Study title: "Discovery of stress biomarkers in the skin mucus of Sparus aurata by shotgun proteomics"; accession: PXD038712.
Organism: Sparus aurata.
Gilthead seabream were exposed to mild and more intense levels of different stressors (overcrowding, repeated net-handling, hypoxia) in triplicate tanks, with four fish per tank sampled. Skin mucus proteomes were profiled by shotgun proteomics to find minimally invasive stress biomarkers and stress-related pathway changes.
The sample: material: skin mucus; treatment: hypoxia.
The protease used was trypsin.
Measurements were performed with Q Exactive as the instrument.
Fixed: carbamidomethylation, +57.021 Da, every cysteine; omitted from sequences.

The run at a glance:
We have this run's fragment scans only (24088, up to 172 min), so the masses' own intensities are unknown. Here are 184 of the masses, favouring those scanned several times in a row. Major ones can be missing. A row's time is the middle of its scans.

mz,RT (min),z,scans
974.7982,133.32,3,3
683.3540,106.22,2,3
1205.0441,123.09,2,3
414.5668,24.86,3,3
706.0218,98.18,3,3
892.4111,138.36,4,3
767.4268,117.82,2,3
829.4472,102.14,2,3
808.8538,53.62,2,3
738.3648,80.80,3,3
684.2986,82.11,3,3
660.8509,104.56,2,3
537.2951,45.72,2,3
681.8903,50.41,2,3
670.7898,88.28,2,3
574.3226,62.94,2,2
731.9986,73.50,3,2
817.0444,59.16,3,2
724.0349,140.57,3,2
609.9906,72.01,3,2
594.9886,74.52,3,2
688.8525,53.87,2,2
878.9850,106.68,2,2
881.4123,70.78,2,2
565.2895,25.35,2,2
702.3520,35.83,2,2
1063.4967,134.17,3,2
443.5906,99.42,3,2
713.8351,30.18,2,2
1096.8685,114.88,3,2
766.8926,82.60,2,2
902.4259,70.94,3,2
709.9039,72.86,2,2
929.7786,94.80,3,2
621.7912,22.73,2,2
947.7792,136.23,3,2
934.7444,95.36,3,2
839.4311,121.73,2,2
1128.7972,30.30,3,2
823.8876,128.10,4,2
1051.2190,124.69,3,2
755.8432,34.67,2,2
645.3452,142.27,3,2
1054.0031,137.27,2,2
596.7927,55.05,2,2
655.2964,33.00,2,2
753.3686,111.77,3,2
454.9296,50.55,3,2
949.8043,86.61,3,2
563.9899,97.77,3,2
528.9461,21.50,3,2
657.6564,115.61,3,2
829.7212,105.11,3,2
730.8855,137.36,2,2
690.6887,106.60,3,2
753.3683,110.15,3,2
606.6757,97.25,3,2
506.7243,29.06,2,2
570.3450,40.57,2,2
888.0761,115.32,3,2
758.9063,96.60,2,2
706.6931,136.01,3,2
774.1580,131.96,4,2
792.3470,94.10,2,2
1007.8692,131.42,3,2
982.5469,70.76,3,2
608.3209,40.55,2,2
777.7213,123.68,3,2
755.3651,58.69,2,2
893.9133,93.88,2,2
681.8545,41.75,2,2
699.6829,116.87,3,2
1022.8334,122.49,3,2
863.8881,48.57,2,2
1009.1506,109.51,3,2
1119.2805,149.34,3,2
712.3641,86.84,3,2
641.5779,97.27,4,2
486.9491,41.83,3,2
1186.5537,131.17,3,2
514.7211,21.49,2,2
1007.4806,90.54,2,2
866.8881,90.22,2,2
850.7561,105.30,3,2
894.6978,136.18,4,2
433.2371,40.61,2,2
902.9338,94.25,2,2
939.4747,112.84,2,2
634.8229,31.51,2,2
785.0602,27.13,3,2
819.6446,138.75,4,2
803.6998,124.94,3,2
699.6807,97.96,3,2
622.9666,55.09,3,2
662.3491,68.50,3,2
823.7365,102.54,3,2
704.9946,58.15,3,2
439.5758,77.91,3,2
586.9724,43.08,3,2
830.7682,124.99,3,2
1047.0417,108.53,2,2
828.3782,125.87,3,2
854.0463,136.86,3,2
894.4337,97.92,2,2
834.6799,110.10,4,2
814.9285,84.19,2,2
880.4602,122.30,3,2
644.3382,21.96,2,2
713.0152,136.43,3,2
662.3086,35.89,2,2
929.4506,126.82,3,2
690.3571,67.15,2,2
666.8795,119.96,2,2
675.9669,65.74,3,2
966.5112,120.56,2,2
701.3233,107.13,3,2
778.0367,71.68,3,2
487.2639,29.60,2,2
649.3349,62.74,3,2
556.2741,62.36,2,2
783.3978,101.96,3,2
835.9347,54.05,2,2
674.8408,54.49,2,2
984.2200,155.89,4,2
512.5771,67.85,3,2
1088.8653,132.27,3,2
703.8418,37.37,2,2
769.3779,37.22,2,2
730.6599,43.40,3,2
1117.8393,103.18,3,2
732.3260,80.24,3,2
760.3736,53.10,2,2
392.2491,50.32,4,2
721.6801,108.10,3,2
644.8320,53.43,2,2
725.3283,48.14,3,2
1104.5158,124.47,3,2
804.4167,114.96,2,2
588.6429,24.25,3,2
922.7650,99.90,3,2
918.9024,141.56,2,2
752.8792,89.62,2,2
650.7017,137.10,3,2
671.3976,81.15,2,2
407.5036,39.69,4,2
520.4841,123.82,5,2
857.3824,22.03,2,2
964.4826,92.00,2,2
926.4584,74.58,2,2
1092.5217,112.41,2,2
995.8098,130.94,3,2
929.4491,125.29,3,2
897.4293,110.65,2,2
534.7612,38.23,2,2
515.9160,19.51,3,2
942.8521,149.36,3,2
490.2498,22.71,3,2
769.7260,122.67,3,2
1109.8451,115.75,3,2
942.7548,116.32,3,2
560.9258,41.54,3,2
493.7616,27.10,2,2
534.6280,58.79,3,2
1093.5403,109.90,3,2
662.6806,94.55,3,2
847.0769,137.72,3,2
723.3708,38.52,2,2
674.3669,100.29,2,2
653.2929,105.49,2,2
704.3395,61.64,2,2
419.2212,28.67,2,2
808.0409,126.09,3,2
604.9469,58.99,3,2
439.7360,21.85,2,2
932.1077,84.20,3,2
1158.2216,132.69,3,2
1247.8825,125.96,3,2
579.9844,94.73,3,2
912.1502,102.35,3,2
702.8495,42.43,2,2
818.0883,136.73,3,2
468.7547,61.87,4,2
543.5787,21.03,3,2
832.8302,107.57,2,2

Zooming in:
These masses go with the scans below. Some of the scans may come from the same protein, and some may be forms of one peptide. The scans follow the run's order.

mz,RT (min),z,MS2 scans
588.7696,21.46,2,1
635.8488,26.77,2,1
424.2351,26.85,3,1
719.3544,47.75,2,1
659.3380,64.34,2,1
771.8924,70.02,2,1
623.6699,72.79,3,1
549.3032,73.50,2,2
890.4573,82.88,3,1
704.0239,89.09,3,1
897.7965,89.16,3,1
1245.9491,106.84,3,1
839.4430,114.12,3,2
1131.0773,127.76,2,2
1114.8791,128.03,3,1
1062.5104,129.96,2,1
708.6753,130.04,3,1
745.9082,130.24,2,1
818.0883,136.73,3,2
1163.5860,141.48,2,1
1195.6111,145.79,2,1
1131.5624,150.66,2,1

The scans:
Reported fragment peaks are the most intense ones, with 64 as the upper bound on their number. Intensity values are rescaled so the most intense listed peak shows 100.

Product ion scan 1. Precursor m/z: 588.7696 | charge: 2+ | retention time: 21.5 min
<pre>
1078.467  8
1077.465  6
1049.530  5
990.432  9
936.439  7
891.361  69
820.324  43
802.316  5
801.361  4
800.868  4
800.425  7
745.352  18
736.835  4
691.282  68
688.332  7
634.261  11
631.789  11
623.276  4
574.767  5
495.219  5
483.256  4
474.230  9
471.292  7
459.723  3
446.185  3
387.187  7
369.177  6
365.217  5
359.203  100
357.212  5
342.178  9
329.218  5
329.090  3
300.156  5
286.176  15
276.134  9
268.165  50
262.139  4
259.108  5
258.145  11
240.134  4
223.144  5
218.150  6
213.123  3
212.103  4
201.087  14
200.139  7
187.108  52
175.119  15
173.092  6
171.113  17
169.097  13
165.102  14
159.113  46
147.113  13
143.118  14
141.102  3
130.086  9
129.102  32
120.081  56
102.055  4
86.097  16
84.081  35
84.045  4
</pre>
Fragment annotation: 84.05 imm(E-H2O), 102.06 imm(E), 143.12 internal-VA-CO, 159.11 a(2), 169.10 b(2)-H2O, 171.11 internal-VA, 173.09 internal-AE-CO, 175.12 y(1), 187.11 b(2), 201.09 internal-AE, 240.13 internal-SVA-H2O, 258.15 internal-SVA, 268.17 b(3)-H2O, 286.18 b(3), 300.16 internal-VAE, 329.22 a(4), 342.18 y(3)-NH3, 357.21 b(4), 359.20 y(3), 387.19 internal-SVAE, 446.19 y(8)²⁺, 474.23 y(4), 634.26 y(5), 691.28 y(6), 802.32 y(7)-H2O, 820.32 y(7), 891.36 y(8), 990.43 y(9), 1077.47 y(10), 1078.47 y(10) iso1
Sequence: VSVAEGCDPSR
Certainty: 0.99
Other contenders: nothing close

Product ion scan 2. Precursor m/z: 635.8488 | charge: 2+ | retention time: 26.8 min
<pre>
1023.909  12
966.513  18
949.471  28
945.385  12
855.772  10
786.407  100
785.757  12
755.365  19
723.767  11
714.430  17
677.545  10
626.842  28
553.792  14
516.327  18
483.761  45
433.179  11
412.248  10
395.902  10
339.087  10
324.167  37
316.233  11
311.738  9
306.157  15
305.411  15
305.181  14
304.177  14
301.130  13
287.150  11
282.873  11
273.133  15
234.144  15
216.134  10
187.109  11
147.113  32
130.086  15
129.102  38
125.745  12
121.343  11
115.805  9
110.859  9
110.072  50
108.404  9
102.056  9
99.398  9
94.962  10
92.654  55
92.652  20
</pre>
Fragment annotation: 110.07 imm(H), 129.10 y(1)-H2O, 130.09 y(1)-NH3, 147.11 y(1), 216.13 y(2)-H2O, 234.14 y(2), 287.15 b(2)-NH3, 304.18 b(2), 305.18 y(3), 483.76 b(8)²⁺, 516.33 b(4), 553.79 b(10)-H2O²⁺, 626.84 precursor-H2O²⁺, 714.43 b(6), 755.37 y(7), 966.51 b(8)
Sequence: FRVLPTHDASK
Certainty: 0.99
Other contenders: nothing close

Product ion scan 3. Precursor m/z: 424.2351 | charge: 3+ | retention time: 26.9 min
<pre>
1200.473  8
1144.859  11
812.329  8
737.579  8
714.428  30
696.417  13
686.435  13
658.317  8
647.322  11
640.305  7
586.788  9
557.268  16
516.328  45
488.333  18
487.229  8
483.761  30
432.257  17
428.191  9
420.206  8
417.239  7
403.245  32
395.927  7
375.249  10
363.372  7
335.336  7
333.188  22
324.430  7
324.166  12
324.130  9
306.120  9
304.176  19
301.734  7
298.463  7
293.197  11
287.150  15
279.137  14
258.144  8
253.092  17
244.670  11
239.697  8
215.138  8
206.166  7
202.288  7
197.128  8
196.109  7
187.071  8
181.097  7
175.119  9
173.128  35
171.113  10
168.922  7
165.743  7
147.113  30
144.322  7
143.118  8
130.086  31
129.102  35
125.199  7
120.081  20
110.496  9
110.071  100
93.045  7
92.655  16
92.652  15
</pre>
Same neutral mass as scan 2, at another charge and at about the same time. Shared peaks include scan 2's b(2), b(4), b(6), b(8)²⁺ and y(1).
Fragment annotation: 110.07 imm(H), 120.08 imm(F), 129.10 y(1)-H2O, 130.09 y(1)-NH3, 147.11 y(1), 187.07 internal-DA, 253.09 internal-HD, 279.14 y(5)²⁺, 287.15 b(2)-NH3, 304.18 b(2), 324.13 internal-HDA, 375.25 a(3), 403.25 b(3), 417.24 b(7)-H2O²⁺, 420.21 y(4), 483.76 b(8)²⁺, 488.33 a(4), 516.33 b(4), 557.27 y(5), 640.31 y(6)-H2O, 658.32 y(6), 686.44 a(6), 696.42 b(6)-H2O, 714.43 b(6)
Sequence: FRVLPTHDASK
Certainty: 0.99
Other contenders: nothing close

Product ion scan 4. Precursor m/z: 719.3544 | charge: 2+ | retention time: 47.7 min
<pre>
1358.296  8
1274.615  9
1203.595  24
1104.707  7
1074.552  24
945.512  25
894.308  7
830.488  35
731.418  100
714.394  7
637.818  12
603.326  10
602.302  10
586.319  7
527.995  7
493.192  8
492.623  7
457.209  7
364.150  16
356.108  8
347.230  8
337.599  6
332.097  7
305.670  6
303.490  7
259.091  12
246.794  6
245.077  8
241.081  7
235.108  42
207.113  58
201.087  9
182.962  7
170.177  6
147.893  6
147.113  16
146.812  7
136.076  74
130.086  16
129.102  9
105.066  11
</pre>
Fragment annotation: 129.10 y(1)-H2O, 130.09 y(1)-NH3, 136.08 imm(Y), 147.11 y(1), 201.09 internal-AE, 207.11 a(2), 235.11 b(2), 241.08 internal-EE-H2O, 245.08 internal-ED, 259.09 internal-EE, 364.15 b(3), 493.19 b(4), 602.30 y(10)²⁺, 637.82 y(11)²⁺, 714.39 y(6)-NH3, 731.42 y(6), 830.49 y(7), 945.51 y(8), 1074.55 y(9), 1203.60 y(10)
Sequence: YAEEDVPRSPFK
Certainty: 0.99
Other contenders: nothing close

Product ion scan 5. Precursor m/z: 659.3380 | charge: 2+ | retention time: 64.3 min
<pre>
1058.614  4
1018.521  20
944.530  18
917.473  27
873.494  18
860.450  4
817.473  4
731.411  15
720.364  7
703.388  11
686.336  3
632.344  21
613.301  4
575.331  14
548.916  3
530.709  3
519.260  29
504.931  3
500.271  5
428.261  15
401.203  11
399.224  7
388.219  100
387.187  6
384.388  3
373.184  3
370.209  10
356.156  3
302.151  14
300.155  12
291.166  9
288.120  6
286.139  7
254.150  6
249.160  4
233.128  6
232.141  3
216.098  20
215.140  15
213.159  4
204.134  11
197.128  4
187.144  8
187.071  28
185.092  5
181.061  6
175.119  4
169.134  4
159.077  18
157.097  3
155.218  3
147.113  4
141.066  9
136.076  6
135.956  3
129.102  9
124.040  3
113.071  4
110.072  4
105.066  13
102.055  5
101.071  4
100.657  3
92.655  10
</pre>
Fragment annotation: 102.06 imm(E), 129.10 y(1)-H2O, 147.11 y(1), 157.10 internal-PS-CO, 159.08 a(2), 185.09 internal-PS, 187.07 b(2), 187.14 internal-IT-CO, 197.13 internal-IT-H2O, 204.13 y(2), 213.16 internal-VL, 215.14 internal-IT, 286.14 internal-GEV, 288.12 internal-TGE, 291.17 y(3), 300.16 b(3), 370.21 y(4)-H2O, 387.19 internal-TGEV, 388.22 y(4), 399.22 internal-GEVL, 401.20 b(4), 519.26 y(5), 632.34 y(6), 686.34 b(7), 731.41 y(7), 860.45 y(8), 917.47 y(9), 1018.52 y(10)
Sequence: GEITGEVLMPSGK
Certainty: 0.99
Other contenders: nothing close

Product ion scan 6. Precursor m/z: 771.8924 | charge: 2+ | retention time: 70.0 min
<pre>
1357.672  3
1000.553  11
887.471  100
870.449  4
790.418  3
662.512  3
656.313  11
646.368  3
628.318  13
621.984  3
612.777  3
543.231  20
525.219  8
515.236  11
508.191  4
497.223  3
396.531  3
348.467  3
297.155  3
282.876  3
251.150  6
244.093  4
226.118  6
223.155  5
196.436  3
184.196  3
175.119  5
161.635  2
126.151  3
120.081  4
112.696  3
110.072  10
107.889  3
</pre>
Fragment annotation: 110.07 imm(H), 120.08 imm(F), 175.12 y(1), 223.16 internal-HI-CO, 251.15 internal-HI, 515.24 a(5), 525.22 b(5)-H2O, 543.23 b(5), 628.32 a(6), 646.37 y(5), 656.31 b(6), 790.42 y(7), 870.45 y(8)-NH3, 887.47 y(8), 1000.55 y(9)
Sequence: FNGSHIPGSPFQVR
Certainty: 0.90
Other contenders: nothing close

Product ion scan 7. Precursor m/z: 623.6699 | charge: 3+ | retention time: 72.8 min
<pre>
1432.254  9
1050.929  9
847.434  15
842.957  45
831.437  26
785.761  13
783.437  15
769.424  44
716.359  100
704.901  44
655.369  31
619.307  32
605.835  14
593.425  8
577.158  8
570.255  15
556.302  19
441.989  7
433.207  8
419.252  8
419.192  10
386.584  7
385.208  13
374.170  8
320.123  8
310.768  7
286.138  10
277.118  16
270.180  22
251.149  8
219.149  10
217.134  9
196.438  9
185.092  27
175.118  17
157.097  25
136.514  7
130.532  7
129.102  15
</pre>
Fragment annotation: 157.10 a(2), 175.12 y(1), 185.09 b(2), 374.17 internal-PFE, 556.30 y(10)²⁺, 605.84 y(11)²⁺, 655.37 y(12)²⁺, 704.90 y(13)²⁺, 769.42 y(7), 842.96 y(15)²⁺
Sequence: SPFEVVVGREAGPQQIR
Certainty: 0.90
Other contenders: nothing close

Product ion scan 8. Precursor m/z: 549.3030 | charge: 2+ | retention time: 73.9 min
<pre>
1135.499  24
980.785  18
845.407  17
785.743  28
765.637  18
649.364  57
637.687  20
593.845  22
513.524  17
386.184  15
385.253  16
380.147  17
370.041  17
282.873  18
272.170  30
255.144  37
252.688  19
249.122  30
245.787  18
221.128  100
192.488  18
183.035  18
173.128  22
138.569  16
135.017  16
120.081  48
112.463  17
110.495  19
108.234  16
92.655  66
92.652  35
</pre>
Fragment annotation: 120.08 imm(F), 221.13 a(2), 249.12 b(2), 255.14 y(2)-NH3, 272.17 y(2), 385.25 y(3), 649.36 y(5)
Sequence: TFTVTYIPR
Certainty: 0.98
Other contenders: nothing close

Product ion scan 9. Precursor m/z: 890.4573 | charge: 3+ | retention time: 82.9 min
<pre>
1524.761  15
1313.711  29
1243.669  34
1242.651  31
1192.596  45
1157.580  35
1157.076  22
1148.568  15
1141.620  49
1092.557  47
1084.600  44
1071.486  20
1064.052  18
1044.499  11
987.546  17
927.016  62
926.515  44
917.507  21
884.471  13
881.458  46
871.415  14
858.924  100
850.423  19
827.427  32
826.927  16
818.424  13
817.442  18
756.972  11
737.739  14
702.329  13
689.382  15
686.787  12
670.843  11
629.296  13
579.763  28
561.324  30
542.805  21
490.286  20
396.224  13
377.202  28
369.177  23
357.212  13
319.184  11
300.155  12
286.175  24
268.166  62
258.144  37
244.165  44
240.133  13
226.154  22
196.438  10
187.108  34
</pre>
Compared with scan 1, the neutral mass is about 1492.83 Da heavier. The peaks in common include that scan's b(2), b(3) and b(4). Moved by the same mass, divided by the ion's charge: scan 1's y(8)²⁺ to 1192.60 (y(23)²⁺ here).
Fragment annotation: 187.11 b(2), 258.14 y(2)-H2O, 268.17 b(3)-H2O, 286.18 b(3), 300.16 internal-VAE, 357.21 b(4), 377.20 y(3), 396.22 internal-PGLQ, 490.29 y(4), 542.81 y(10)²⁺, 561.32 y(5), 579.76 b(11)²⁺, 629.30 b(12)²⁺, 689.38 y(6), 817.44 y(7), 917.51 y(18)-H2O²⁺, 926.52 y(18)²⁺, 927.02 y(18)²⁺ iso1, 987.55 y(9), 1064.05 y(20)²⁺, 1084.60 y(10), 1092.56 y(21)²⁺, 1141.62 y(11), 1148.57 y(22)-NH3²⁺, 1157.08 y(22)²⁺, 1157.58 y(22)²⁺ iso1, 1192.60 y(23)²⁺, 1313.71 y(13)
Sequence: VSVAEGCDPSRVVATGPGLQQALTEK
Certainty: 0.99
Other contenders: nothing close

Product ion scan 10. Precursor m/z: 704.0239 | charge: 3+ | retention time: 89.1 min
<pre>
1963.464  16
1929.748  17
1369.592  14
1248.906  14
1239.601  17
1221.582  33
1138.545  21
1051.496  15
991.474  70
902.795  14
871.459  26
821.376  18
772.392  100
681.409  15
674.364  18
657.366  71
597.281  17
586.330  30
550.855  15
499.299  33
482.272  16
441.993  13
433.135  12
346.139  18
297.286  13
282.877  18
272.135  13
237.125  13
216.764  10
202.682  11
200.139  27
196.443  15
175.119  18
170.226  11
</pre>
Fragment annotation: 175.12 y(1), 272.14 y(2)-NH3, 482.27 y(4)-NH3, 499.30 y(4), 586.33 y(5), 657.37 y(6), 674.36 b(6), 772.39 y(7), 871.46 y(8), 991.47 b(9), 1138.55 b(10), 1221.58 b(11)-H2O, 1239.60 b(11)
Sequence: AVFREATTDFTVDASPLNR
Certainty: 0.99
Other contenders: nothing close

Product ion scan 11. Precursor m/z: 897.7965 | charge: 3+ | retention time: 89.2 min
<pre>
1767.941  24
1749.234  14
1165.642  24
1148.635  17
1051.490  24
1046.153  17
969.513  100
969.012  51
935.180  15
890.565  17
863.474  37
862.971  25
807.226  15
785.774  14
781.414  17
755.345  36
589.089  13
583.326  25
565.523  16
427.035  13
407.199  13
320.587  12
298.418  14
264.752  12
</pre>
Fragment annotation: 583.33 y(11)²⁺, 755.35 b(6), 781.41 y(7)-H2O, 862.97 y(16)²⁺, 863.47 y(16)²⁺ iso1, 969.01 y(18)²⁺, 969.51 y(9), 1165.64 y(11)
Sequence: FNDQHIPDSPYLVPVVAPANDARR
Certainty: 0.60
Other contenders: nothing close

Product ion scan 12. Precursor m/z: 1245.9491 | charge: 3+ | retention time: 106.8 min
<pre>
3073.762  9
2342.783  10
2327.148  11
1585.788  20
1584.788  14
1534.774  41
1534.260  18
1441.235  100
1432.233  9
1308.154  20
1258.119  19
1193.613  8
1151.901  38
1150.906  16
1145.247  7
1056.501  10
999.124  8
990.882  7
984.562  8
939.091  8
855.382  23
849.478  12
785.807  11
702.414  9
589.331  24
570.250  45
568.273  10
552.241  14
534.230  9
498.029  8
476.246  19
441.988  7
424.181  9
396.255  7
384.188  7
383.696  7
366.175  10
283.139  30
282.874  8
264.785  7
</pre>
Fragment annotation: 283.14 internal-PGQ, 384.19 internal-PGQT, 476.25 y(4), 568.27 b(6), 570.25 internal-PGQTGE, 589.33 y(5), 702.41 y(6), 849.48 y(7), 855.38 b(9), 1150.91 y(34)³⁺, 1193.61 y(10), 1258.12 y(24)²⁺, 1432.23 y(28)-H2O²⁺, 1441.24 y(28)²⁺, 1534.26 y(30)²⁺, 1534.77 y(30)²⁺ iso1, 1584.79 y(31)²⁺
Sequence: VGEPGQTGEPGLVSAYGAGLERGTTGTQSEFIINNTK
Certainty: 0.90
Other contenders: nothing close

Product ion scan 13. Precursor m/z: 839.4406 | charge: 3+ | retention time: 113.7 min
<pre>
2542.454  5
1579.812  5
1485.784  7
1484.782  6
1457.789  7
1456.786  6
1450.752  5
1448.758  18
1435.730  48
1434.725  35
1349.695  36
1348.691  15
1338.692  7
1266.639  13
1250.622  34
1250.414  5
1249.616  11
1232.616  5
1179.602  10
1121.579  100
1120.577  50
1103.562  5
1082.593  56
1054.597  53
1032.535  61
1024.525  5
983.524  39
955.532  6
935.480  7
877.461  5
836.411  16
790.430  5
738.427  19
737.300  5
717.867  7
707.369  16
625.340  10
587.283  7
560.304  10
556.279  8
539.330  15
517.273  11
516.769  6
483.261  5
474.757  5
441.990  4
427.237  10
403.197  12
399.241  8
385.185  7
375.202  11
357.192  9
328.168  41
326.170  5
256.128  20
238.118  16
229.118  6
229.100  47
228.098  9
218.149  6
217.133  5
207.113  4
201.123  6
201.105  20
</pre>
Fragment annotation: 201.12 y(2)-NH3, 218.15 y(2), 238.12 internal-PAS-H2O, 256.13 internal-PAS, 326.17 internal-PVE, 375.20 internal-FNI, 403.20 internal-PASF, 483.26 b(11)-H2O²⁺, 516.77 y(9)²⁺, 560.30 y(5), 587.28 internal-PVEFN, 625.34 b(7), 707.37 y(6), 717.87 y(13)²⁺, 738.43 b(8), 836.41 y(7), 935.48 y(8), 955.53 a(11), 983.52 b(11), 1032.54 y(9), 1054.60 a(12), 1082.59 b(12), 1179.60 y(10), 1249.62 y(11)-NH3, 1266.64 y(11), 1434.73 y(13), 1435.73 y(13) iso1, 1456.79 a(16), 1457.79 a(16) iso1, 1484.78 b(16), 1485.78 b(16) iso1
Sequence: VRASGPGLTSGVPASFPVEFNIDAK
Certainty: 0.99
Other contenders: nothing close

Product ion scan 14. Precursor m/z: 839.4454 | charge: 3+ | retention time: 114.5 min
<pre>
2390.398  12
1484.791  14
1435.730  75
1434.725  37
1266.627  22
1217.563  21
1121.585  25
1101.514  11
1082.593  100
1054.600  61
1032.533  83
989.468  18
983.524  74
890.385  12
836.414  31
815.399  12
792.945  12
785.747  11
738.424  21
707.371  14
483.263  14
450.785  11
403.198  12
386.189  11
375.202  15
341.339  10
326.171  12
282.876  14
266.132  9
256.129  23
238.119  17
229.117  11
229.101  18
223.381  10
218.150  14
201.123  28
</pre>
Same precursor as scan 13. Shared peaks include that scan's b(12), b(16), y(2), y(6), y(7), y(9), y(11) and y(13).
Fragment annotation: 201.12 y(2)-NH3, 218.15 y(2), 229.12 internal-VE, 238.12 internal-PAS-H2O, 256.13 internal-PAS, 326.17 internal-PVE, 375.20 internal-FNI, 403.20 internal-PASF, 483.26 b(11)-H2O²⁺, 707.37 y(6), 738.42 b(8), 836.41 y(7), 983.52 b(11), 1032.53 y(9), 1054.60 a(12), 1082.59 b(12), 1266.63 y(11), 1434.73 y(13), 1484.79 b(16)
Sequence: VRASGPGLTSGVPASFPVEFNIDAK
Certainty: 0.90
Other contenders: nothing close

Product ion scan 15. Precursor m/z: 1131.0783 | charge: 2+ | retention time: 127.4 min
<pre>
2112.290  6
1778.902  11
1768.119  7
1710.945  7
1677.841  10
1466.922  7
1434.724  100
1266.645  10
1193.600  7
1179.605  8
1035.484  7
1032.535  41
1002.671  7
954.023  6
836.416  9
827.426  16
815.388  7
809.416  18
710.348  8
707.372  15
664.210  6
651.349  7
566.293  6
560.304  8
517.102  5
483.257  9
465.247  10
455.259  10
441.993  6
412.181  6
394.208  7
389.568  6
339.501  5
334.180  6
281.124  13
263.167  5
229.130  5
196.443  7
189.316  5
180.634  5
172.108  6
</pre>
Compared with scan 13, the neutral mass is about 255.16 Da lighter. Recurring here: that scan's y(5), y(6), y(7), y(9), y(10), y(11) and y(13). Shifted by that mass: scan 13's b(8) to 483.26 (b(6) here), b(12) to 827.43 (b(10) here).
Fragment annotation: 455.26 a(6), 465.25 b(6)-H2O, 483.26 b(6), 560.30 y(5), 566.29 b(7)-H2O, 707.37 y(6), 710.35 b(9)-H2O, 809.42 b(10)-H2O, 827.43 b(10), 836.42 y(7), 1032.54 y(9), 1179.61 y(10), 1266.65 y(11), 1434.72 y(13), 1677.84 y(16), 1778.90 y(17)
Sequence: ASGPGLTSGVPASFPVEFNIDAK
Certainty: 0.90
Other contenders: nothing close

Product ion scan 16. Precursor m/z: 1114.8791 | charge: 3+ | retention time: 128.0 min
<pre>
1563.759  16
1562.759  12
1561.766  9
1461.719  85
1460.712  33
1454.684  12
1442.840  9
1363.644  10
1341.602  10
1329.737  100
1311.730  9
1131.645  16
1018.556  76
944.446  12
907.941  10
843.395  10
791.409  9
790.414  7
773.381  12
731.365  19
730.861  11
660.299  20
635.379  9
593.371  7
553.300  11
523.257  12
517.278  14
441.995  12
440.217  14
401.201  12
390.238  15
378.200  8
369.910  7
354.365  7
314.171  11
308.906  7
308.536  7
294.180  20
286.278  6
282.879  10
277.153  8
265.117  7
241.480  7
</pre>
Fragment annotation: 314.17 b(3), 378.20 internal-TYL, 401.20 b(4), 660.30 b(6), 1018.56 y(9), 1131.65 y(10), 1311.73 y(12)-H2O, 1329.74 y(12), 1442.84 y(13), 1562.76 y(28)-H2O²⁺
Sequence: AEISCVDNKDGTCSVTYLPTLPGDYNILVK
Certainty: 0.60
Other contenders: nothing close
Another precursor seems to contribute: LLYYLTPPQFSNATTPLCK, 2+, precursor 1114.08. Ions: 390.24 b(3), 517.28 y(4), 553.30 b(4), 790.41 y(7), 1460.71 y(13), 1561.77 y(14)

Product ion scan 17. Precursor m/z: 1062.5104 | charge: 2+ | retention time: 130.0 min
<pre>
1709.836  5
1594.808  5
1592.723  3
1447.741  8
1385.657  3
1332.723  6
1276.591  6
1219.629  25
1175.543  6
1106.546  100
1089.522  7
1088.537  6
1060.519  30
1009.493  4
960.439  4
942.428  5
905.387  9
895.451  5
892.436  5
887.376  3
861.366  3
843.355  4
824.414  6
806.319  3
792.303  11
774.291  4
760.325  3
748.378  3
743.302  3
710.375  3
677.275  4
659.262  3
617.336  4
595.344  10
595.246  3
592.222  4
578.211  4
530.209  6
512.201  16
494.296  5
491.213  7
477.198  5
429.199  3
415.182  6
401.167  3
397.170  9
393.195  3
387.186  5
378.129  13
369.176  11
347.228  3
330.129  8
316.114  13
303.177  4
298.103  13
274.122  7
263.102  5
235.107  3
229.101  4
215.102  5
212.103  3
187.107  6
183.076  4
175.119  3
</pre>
Fragment annotation: 183.08 b(2)-H2O, 187.11 internal-DV-CO, 212.10 internal-PN, 215.10 internal-DV, 235.11 internal-DF-CO, 263.10 internal-DF, 298.10 b(3)-H2O, 316.11 b(3), 330.13 internal-DVD, 347.23 y(3), 378.13 internal-DFD, 387.19 a(4), 397.17 b(4)-H2O, 401.17 internal-ADVD, 415.18 b(4), 477.20 internal-DVDF, 491.21 internal-DFDI, 494.30 y(4), 512.20 b(5)-H2O, 530.21 b(5), 595.34 y(5), 659.26 b(6)-H2O, 677.28 b(6), 710.38 y(6), 774.29 b(7)-H2O, 792.30 b(7), 824.41 y(7), 887.38 b(8)-H2O, 895.45 y(8), 905.39 b(8), 1009.49 y(9), 1088.54 y(10)-H2O, 1089.52 y(10)-NH3, 1106.55 y(10), 1219.63 y(11), 1332.72 y(12), 1447.74 y(13), 1594.81 y(14), 1709.84 y(15)
Sequence: EADVDFDIIPNANDTFTVK
Certainty: 0.99
Other contenders: nothing close

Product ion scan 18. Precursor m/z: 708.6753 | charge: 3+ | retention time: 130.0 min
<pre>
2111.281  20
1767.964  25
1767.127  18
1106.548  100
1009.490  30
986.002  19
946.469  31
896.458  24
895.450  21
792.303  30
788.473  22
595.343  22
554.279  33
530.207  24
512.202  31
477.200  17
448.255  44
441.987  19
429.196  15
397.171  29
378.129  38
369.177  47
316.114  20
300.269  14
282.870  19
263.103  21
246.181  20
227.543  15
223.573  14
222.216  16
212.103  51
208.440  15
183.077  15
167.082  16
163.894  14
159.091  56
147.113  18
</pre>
The same neutral mass as scan 17, at another charge and at about the same time. The peaks in common include scan 17's b(3), b(5), b(7), y(5), y(8), y(9) and y(10).
Fragment annotation: 147.11 y(1), 183.08 b(2)-H2O, 246.18 y(2), 316.11 b(3), 378.13 internal-DFD, 397.17 b(4)-H2O, 477.20 internal-DVDF, 512.20 b(5)-H2O, 530.21 b(5), 595.34 y(5), 792.30 b(7), 895.45 y(8), 1009.49 y(9), 1106.55 y(10)
Sequence: EADVDFDIIPNANDTFTVK
Certainty: 0.99
Other contenders: nothing close

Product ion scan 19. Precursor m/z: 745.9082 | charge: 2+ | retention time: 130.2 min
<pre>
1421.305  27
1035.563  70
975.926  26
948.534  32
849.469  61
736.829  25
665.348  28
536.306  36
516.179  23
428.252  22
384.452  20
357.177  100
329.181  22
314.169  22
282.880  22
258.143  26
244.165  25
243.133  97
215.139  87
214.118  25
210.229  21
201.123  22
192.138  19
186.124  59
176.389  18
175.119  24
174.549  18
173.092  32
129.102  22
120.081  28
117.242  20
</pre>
Fragment annotation: 120.08 imm(F), 129.10 y(1)-H2O, 186.12 internal-NV-CO, 214.12 internal-NV, 215.14 a(2), 243.13 b(2), 258.14 y(2)-H2O, 314.17 internal-ALE, 329.18 a(3), 357.18 b(3), 536.31 y(4), 665.35 y(5), 849.47 y(7), 948.53 y(8), 1035.56 y(9)
Sequence: LENVSVALEFLEK
Certainty: 0.99
Other contenders: nothing close

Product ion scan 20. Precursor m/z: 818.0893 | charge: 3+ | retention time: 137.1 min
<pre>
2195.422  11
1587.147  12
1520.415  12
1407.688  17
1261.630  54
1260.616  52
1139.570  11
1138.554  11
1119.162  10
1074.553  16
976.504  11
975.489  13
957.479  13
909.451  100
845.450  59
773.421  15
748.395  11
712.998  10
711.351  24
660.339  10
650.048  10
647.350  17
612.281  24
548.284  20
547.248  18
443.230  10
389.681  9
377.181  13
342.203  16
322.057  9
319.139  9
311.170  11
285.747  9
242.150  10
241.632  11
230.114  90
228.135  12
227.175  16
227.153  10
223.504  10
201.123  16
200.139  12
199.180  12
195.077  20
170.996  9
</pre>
Fragment annotation: 199.18 a(2), 227.18 b(2), 319.14 internal-FGN, 342.20 b(3), 548.28 y(5)-CH4SO, 612.28 y(5), 647.35 y(6)-CH4SO, 660.34 b(6), 711.35 y(6), 748.40 y(7)-CH4SO, 773.42 b(7), 845.45 y(8)-CH4SO, 909.45 y(8), 1074.55 y(10)-CH4SO, 1138.55 y(10)
Sequence: LLDFGNLSNLQVTQPTVGM[Oxidation]NFK
Certainty: 0.90
Other contenders: nothing close

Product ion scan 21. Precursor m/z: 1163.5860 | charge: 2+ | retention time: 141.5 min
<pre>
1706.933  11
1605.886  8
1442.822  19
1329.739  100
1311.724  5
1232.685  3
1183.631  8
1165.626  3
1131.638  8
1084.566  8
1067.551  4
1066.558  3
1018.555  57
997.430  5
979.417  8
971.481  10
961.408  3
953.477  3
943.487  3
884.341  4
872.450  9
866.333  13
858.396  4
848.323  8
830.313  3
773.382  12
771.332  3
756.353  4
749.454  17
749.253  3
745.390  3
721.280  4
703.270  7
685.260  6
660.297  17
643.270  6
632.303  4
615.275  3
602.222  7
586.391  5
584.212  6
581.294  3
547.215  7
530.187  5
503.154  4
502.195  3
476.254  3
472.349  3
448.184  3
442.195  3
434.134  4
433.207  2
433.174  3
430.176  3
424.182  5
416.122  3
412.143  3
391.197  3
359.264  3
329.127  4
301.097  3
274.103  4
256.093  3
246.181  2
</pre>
Fragment annotation: 246.18 y(2), 256.09 b(3)-H2O, 274.10 b(3), 359.26 y(3), 391.20 internal-YNI, 416.12 b(4)-H2O, 433.17 internal-PGDY, 434.13 b(4), 448.18 internal-TCSV, 472.35 y(4), 503.15 b(5)-H2O, 547.22 internal-PGDYN, 581.29 internal-PTLPGD, 586.39 y(5), 602.22 b(6)-H2O, 660.30 internal-PGDYNI, 703.27 b(7)-H2O, 721.28 b(7), 749.45 y(6), 866.33 b(8)-H2O, 884.34 b(8), 979.42 b(9)-H2O, 997.43 b(9), 1018.56 y(9), 1131.64 y(10), 1232.69 y(11), 1311.72 y(12)-H2O, 1329.74 y(12), 1442.82 y(13), 1605.89 y(14), 1706.93 y(15)
Sequence: DGTCSVTYLPTLPGDYNILVK
Certainty: 0.99
Other contenders: nothing close

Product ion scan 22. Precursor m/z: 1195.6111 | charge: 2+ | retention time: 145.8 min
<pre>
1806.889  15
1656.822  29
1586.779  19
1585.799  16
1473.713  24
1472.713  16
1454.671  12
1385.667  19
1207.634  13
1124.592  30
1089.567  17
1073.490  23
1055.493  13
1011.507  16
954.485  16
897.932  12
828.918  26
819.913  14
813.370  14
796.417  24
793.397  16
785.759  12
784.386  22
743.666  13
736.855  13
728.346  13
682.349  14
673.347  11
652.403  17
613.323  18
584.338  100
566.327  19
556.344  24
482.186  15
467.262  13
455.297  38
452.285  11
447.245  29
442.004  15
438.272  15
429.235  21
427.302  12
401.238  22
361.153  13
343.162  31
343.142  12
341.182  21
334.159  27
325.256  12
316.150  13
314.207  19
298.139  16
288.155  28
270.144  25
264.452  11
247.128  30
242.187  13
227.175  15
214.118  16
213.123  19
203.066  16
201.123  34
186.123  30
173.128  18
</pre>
Fragment annotation: 173.13 internal-SL-CO, 186.12 internal-NV-CO, 201.12 internal-SL, 203.07 internal-SD, 214.12 internal-NV, 227.18 internal-IL, 242.19 b(2), 247.13 y(2), 270.14 internal-SSI-H2O, 288.16 internal-SSI, 314.21 internal-SIL, 316.15 y(3)-H2O, 334.16 y(3), 343.14 internal-CSL-H2O, 343.16 internal-NVE, 361.15 internal-CSL, 401.24 internal-SSIL, 427.30 a(4), 429.24 y(4)-H2O, 438.27 b(4)-NH3, 447.25 y(4), 455.30 b(4), 556.34 a(5), 566.33 b(5)-H2O, 584.34 b(5), 613.32 b(12)²⁺, 728.35 b(14)-NH3²⁺, 736.86 b(14)²⁺, 784.39 b(15)-H2O²⁺, 793.40 b(15)²⁺, 796.42 b(7), 819.91 b(16)-H2O²⁺, 828.92 b(16)²⁺, 954.49 b(9), 1011.51 b(10), 1124.59 b(11), 1207.63 b(12)-H2O, 1385.67 b(13), 1472.71 b(14), 1473.71 b(14) iso1, 1585.80 b(15), 1656.82 b(16), 1806.89 y(18)
Sequence: KINVEPDGTGLTCSLASSILSDL
Certainty: 0.99
Other contenders: nothing close

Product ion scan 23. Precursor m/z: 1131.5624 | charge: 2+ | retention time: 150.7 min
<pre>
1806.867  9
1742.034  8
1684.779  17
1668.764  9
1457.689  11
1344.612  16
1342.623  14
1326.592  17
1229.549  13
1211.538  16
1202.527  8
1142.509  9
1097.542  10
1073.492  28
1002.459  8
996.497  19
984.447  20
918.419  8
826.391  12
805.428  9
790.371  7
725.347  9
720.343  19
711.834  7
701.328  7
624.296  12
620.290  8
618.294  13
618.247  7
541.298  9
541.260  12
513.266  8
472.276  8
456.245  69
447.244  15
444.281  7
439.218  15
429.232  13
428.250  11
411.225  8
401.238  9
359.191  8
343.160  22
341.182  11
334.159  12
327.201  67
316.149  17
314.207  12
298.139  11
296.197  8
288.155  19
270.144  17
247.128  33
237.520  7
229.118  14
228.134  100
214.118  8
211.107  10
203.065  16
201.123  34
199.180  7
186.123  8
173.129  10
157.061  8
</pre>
Against scan 22, the neutral mass is about 128.10 Da lighter. Recurring here: that scan's y(2), y(3), y(4) and y(18). Shifted by that mass: that scan's b(4) to 327.20 (b(3) here), b(5) to 456.25 (b(4) here), b(9) to 826.39 (b(8) here), b(11) to 996.50 (b(10) here), b(14) to 1344.61 (b(13) here).
Fragment annotation: 173.13 internal-SL-CO, 186.12 internal-NV-CO, 201.12 internal-SL, 203.07 internal-SD, 211.11 b(2)-NH3, 214.12 internal-NV, 228.13 b(2), 229.12 y(2)-H2O, 247.13 y(2), 270.14 internal-SSI-H2O, 288.16 internal-SSI, 296.20 internal-SIL-H2O, 314.21 internal-SIL, 316.15 y(3)-H2O, 327.20 b(3), 334.16 y(3), 343.16 internal-NVE, 359.19 internal-SLAS, 401.24 internal-SSIL, 428.25 a(4), 429.23 y(4)-H2O, 439.22 b(4)-NH3, 447.24 y(4), 456.25 b(4), 541.26 internal-PDGTGL, 725.35 b(7), 805.43 y(8), 826.39 b(8), 996.50 b(10), 1097.54 b(11), 1326.59 b(13)-H2O, 1344.61 b(13), 1457.69 b(14), 1684.78 b(17)-H2O, 1806.87 y(18)
Sequence: INVEPDGTGLTCSLASSILSDL
Certainty: 0.99
Other contenders: nothing close

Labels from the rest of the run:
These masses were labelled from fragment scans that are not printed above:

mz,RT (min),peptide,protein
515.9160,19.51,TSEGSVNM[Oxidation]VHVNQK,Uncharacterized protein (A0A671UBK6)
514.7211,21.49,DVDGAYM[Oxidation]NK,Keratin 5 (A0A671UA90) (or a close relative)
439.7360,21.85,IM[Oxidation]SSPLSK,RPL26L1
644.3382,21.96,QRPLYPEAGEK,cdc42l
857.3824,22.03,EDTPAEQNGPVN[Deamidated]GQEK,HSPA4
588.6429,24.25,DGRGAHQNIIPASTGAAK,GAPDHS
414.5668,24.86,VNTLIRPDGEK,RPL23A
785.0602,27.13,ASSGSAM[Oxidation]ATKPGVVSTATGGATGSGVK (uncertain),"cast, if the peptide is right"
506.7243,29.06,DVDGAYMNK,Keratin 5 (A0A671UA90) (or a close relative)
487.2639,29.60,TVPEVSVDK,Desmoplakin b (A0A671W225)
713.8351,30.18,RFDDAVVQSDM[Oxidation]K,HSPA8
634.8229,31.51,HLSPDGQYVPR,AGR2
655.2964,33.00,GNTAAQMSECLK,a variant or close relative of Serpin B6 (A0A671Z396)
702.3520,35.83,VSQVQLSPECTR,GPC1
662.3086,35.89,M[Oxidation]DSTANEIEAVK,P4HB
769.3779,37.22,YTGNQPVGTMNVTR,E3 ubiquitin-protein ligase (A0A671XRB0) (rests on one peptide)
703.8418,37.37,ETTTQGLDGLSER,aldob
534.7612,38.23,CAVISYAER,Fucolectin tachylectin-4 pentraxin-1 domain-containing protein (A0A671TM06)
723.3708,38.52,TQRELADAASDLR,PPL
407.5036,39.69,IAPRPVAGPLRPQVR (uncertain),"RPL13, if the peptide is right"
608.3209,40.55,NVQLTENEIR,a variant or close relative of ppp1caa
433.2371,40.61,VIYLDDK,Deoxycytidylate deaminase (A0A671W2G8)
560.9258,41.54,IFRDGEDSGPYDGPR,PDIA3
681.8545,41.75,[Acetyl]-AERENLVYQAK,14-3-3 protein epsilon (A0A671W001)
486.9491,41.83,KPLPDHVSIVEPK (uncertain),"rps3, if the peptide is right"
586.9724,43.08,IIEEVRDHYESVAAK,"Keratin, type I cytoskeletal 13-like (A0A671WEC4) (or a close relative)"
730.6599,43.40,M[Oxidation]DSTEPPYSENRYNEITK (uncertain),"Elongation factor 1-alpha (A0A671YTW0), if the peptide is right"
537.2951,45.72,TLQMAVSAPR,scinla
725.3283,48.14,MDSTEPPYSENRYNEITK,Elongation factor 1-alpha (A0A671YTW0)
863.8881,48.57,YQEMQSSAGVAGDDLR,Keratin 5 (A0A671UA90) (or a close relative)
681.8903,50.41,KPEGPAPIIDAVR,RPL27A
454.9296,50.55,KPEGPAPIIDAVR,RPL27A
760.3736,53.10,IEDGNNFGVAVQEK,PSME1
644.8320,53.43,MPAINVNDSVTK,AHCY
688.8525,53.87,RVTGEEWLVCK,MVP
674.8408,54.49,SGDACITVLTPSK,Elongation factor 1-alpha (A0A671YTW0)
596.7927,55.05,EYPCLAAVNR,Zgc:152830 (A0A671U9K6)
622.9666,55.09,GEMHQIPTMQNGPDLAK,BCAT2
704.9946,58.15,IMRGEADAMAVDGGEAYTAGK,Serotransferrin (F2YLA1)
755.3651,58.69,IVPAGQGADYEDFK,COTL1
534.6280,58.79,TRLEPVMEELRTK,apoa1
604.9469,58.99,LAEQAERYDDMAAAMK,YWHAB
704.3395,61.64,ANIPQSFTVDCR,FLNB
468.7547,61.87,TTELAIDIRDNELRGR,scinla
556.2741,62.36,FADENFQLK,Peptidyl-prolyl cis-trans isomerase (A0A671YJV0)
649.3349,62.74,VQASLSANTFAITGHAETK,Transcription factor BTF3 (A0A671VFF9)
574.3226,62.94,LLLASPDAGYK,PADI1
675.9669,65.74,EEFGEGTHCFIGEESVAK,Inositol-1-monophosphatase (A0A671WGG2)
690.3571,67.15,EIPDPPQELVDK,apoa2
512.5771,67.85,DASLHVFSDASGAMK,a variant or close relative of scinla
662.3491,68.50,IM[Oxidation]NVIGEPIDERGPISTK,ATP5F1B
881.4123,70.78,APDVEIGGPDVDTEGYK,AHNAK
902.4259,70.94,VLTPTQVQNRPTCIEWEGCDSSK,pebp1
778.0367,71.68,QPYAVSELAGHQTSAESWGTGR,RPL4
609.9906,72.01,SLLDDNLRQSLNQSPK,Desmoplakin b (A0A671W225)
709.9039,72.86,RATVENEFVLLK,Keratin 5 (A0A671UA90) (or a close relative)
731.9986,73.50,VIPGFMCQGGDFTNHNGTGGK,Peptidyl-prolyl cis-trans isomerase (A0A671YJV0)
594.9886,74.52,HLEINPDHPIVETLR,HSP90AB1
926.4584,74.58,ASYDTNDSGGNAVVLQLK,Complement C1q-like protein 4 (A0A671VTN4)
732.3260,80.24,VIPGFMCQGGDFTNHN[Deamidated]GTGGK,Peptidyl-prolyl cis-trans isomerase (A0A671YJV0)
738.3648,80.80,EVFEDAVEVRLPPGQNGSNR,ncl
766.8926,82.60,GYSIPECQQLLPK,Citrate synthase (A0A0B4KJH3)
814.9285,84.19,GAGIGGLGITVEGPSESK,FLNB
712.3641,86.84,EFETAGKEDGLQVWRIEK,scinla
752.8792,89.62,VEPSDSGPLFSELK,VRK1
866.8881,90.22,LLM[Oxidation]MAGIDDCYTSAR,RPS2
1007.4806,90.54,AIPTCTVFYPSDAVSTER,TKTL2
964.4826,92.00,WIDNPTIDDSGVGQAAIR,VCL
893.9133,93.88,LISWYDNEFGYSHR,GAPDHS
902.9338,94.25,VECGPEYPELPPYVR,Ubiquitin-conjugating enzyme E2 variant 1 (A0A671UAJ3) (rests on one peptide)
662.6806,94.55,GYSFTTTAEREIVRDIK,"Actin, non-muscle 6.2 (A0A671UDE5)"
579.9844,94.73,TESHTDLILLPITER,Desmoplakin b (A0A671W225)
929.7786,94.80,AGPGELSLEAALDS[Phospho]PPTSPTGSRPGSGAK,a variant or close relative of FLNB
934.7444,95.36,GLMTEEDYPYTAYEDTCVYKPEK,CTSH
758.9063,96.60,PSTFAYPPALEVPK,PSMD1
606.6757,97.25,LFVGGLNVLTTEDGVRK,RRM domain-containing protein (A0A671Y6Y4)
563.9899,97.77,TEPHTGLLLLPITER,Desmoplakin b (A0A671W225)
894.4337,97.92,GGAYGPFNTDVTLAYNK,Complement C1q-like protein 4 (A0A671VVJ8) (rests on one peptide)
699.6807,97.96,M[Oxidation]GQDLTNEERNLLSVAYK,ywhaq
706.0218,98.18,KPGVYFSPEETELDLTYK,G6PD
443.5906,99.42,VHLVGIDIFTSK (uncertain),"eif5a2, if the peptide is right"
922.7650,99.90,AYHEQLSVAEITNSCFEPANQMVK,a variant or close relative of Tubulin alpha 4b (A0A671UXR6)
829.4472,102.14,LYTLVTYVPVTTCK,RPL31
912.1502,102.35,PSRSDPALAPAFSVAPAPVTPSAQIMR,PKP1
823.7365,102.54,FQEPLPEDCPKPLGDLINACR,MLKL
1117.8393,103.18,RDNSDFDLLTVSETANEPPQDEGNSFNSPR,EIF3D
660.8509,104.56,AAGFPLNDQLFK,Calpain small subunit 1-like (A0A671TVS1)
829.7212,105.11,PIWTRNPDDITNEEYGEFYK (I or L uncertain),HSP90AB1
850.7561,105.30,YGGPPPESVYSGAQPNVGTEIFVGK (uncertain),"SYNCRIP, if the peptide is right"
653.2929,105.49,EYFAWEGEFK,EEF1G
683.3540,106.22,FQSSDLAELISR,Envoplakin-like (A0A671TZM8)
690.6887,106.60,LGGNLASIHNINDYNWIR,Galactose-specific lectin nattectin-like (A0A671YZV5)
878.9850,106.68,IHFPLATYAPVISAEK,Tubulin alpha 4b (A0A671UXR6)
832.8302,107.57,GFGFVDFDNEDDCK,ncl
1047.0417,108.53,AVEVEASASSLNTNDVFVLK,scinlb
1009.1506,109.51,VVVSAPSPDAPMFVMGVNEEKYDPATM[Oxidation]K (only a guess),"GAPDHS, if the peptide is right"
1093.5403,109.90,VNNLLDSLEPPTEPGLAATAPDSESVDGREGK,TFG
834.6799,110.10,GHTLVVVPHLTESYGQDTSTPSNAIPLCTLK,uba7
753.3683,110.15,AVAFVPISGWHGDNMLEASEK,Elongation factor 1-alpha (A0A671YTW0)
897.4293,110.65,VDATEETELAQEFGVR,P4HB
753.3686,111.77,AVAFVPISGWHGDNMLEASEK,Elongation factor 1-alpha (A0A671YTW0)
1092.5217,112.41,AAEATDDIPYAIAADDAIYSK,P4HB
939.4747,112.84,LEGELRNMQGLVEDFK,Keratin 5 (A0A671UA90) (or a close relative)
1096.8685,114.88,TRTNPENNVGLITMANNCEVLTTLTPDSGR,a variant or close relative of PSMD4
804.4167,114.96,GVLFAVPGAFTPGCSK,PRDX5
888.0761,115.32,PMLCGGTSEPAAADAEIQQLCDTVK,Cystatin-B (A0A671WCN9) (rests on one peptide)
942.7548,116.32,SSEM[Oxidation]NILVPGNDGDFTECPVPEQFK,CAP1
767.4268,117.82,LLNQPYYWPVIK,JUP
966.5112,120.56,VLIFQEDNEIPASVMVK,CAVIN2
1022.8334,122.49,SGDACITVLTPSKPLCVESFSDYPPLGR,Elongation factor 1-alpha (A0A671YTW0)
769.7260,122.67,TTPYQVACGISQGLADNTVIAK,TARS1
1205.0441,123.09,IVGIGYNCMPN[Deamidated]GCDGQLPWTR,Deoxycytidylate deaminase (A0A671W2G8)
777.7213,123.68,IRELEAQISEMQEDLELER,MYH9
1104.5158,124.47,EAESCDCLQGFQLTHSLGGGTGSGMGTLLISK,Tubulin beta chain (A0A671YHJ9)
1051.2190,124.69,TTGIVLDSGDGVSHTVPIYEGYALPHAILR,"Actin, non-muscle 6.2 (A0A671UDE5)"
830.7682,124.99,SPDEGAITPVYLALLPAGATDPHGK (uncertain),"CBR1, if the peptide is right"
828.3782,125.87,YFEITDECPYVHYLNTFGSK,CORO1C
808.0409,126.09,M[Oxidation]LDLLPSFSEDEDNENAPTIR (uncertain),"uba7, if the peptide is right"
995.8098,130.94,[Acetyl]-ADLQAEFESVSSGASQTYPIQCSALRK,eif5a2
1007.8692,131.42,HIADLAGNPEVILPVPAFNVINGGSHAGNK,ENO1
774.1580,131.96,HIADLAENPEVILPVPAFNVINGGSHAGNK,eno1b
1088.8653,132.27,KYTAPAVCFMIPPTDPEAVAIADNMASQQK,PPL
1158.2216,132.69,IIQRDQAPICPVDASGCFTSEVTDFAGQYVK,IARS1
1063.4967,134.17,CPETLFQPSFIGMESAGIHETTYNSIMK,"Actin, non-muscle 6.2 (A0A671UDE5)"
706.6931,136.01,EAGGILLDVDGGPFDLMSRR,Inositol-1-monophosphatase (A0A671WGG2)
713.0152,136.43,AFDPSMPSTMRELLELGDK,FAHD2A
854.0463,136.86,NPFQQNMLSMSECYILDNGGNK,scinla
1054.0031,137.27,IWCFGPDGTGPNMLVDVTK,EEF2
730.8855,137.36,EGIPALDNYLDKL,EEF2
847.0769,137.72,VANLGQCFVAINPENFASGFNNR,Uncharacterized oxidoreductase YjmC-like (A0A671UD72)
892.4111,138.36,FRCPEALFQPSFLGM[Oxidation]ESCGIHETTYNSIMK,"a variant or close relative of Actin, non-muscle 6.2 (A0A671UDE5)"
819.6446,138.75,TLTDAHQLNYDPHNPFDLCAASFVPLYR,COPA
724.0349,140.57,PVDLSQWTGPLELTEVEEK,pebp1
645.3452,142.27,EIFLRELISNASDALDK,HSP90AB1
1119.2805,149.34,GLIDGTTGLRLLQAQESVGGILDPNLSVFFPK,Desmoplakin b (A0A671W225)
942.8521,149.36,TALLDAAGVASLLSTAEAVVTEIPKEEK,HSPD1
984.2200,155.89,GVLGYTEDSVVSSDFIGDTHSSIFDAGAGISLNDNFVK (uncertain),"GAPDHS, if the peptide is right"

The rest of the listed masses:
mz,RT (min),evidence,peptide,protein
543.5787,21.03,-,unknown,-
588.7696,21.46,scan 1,VSVAEGCDPSR,FLNB
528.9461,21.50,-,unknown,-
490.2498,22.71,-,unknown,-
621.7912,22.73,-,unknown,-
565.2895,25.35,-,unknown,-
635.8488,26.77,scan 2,FRVLPTHDASK,FLNB
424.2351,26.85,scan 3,FRVLPTHDASK,FLNB
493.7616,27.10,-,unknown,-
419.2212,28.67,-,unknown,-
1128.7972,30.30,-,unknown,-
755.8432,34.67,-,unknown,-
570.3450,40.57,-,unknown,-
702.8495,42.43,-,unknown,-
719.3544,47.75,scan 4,YAEEDVPRSPFK,FLNB
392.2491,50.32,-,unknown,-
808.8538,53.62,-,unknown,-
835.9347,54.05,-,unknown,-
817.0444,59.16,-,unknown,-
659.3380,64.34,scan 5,GEITGEVLMPSGK,FLNB
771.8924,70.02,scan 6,FNGSHIPGSPFQVR,FLNB
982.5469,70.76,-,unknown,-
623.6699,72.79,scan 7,SPFEVVVGREAGPQQIR,FLNB
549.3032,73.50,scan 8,TFTVTYIPR,FLNB
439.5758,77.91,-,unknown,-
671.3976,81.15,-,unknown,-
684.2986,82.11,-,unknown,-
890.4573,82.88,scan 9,VSVAEGCDPSRVVATGPGLQQALTEK,FLNB
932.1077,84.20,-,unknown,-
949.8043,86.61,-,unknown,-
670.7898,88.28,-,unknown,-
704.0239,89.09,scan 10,AVFREATTDFTVDASPLNR,FLNB
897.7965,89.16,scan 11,FNDQHIPDSPYLVPVVAPANDARR (uncertain),"FLNB, if the peptide is right"
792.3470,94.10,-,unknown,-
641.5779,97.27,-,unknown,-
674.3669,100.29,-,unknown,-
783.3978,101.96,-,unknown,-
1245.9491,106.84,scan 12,VGEPGQTGEPGLVSAYGAGLERGTTGTQSEFIINNTK,FLNB
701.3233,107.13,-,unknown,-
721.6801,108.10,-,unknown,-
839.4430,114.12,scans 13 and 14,VRASGPGLTSGVPASFPVEFNIDAK,FLNB
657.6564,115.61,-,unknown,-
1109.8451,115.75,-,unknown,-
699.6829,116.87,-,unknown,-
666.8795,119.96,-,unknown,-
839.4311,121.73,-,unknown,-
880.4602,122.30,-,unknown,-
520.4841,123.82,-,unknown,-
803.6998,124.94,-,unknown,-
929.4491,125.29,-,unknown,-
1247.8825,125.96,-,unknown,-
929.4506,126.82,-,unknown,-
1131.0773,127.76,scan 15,ASGPGLTSGVPASFPVEFNIDAK,FLNB
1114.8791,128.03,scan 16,AEISCVDNKDGTCSVTYLPTLPGDYNILVK (uncertain),"FLNB, if the peptide is right"
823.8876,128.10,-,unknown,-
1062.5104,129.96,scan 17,EADVDFDIIPNANDTFTVK,FLNB
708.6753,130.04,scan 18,EADVDFDIIPNANDTFTVK,FLNB
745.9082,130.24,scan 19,LENVSVALEFLEK,FLNB
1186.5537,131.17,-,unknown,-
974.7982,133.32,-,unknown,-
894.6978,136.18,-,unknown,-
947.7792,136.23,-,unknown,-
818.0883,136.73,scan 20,LLDFGNLSNLQVTQPTVGM[Oxidation]NFK,RPS17
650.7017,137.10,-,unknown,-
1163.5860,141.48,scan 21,DGTCSVTYLPTLPGDYNILVK,FLNB
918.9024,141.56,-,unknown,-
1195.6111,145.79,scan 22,KINVEPDGTGLTCSLASSILSDL,PRDX5
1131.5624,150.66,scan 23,INVEPDGTGLTCSLASSILSDL,PRDX5

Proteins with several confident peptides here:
- Scans 1, 2, 3, 4, 5, 6, 7, 8, 9, 10, 12, 13, 14, 15, 17, 18, 19 and 21: 15 peptides of Filamin B (FLNB, A0A671XU40). These scans cover residues 77-89, 311-319, 535-551, 790-808, 1239-1257, 1317-1342, 1494-1541, 1759-1771, 1874-1894 and 2362-2412 of its 2605 residues. Scans 11 and 16 may belong here too.
- Scans 22 and 23: 2 peptides of Peroxiredoxin-5 (PRDX5, G0T336). These scans cover residues 168-190 of its 190 residues.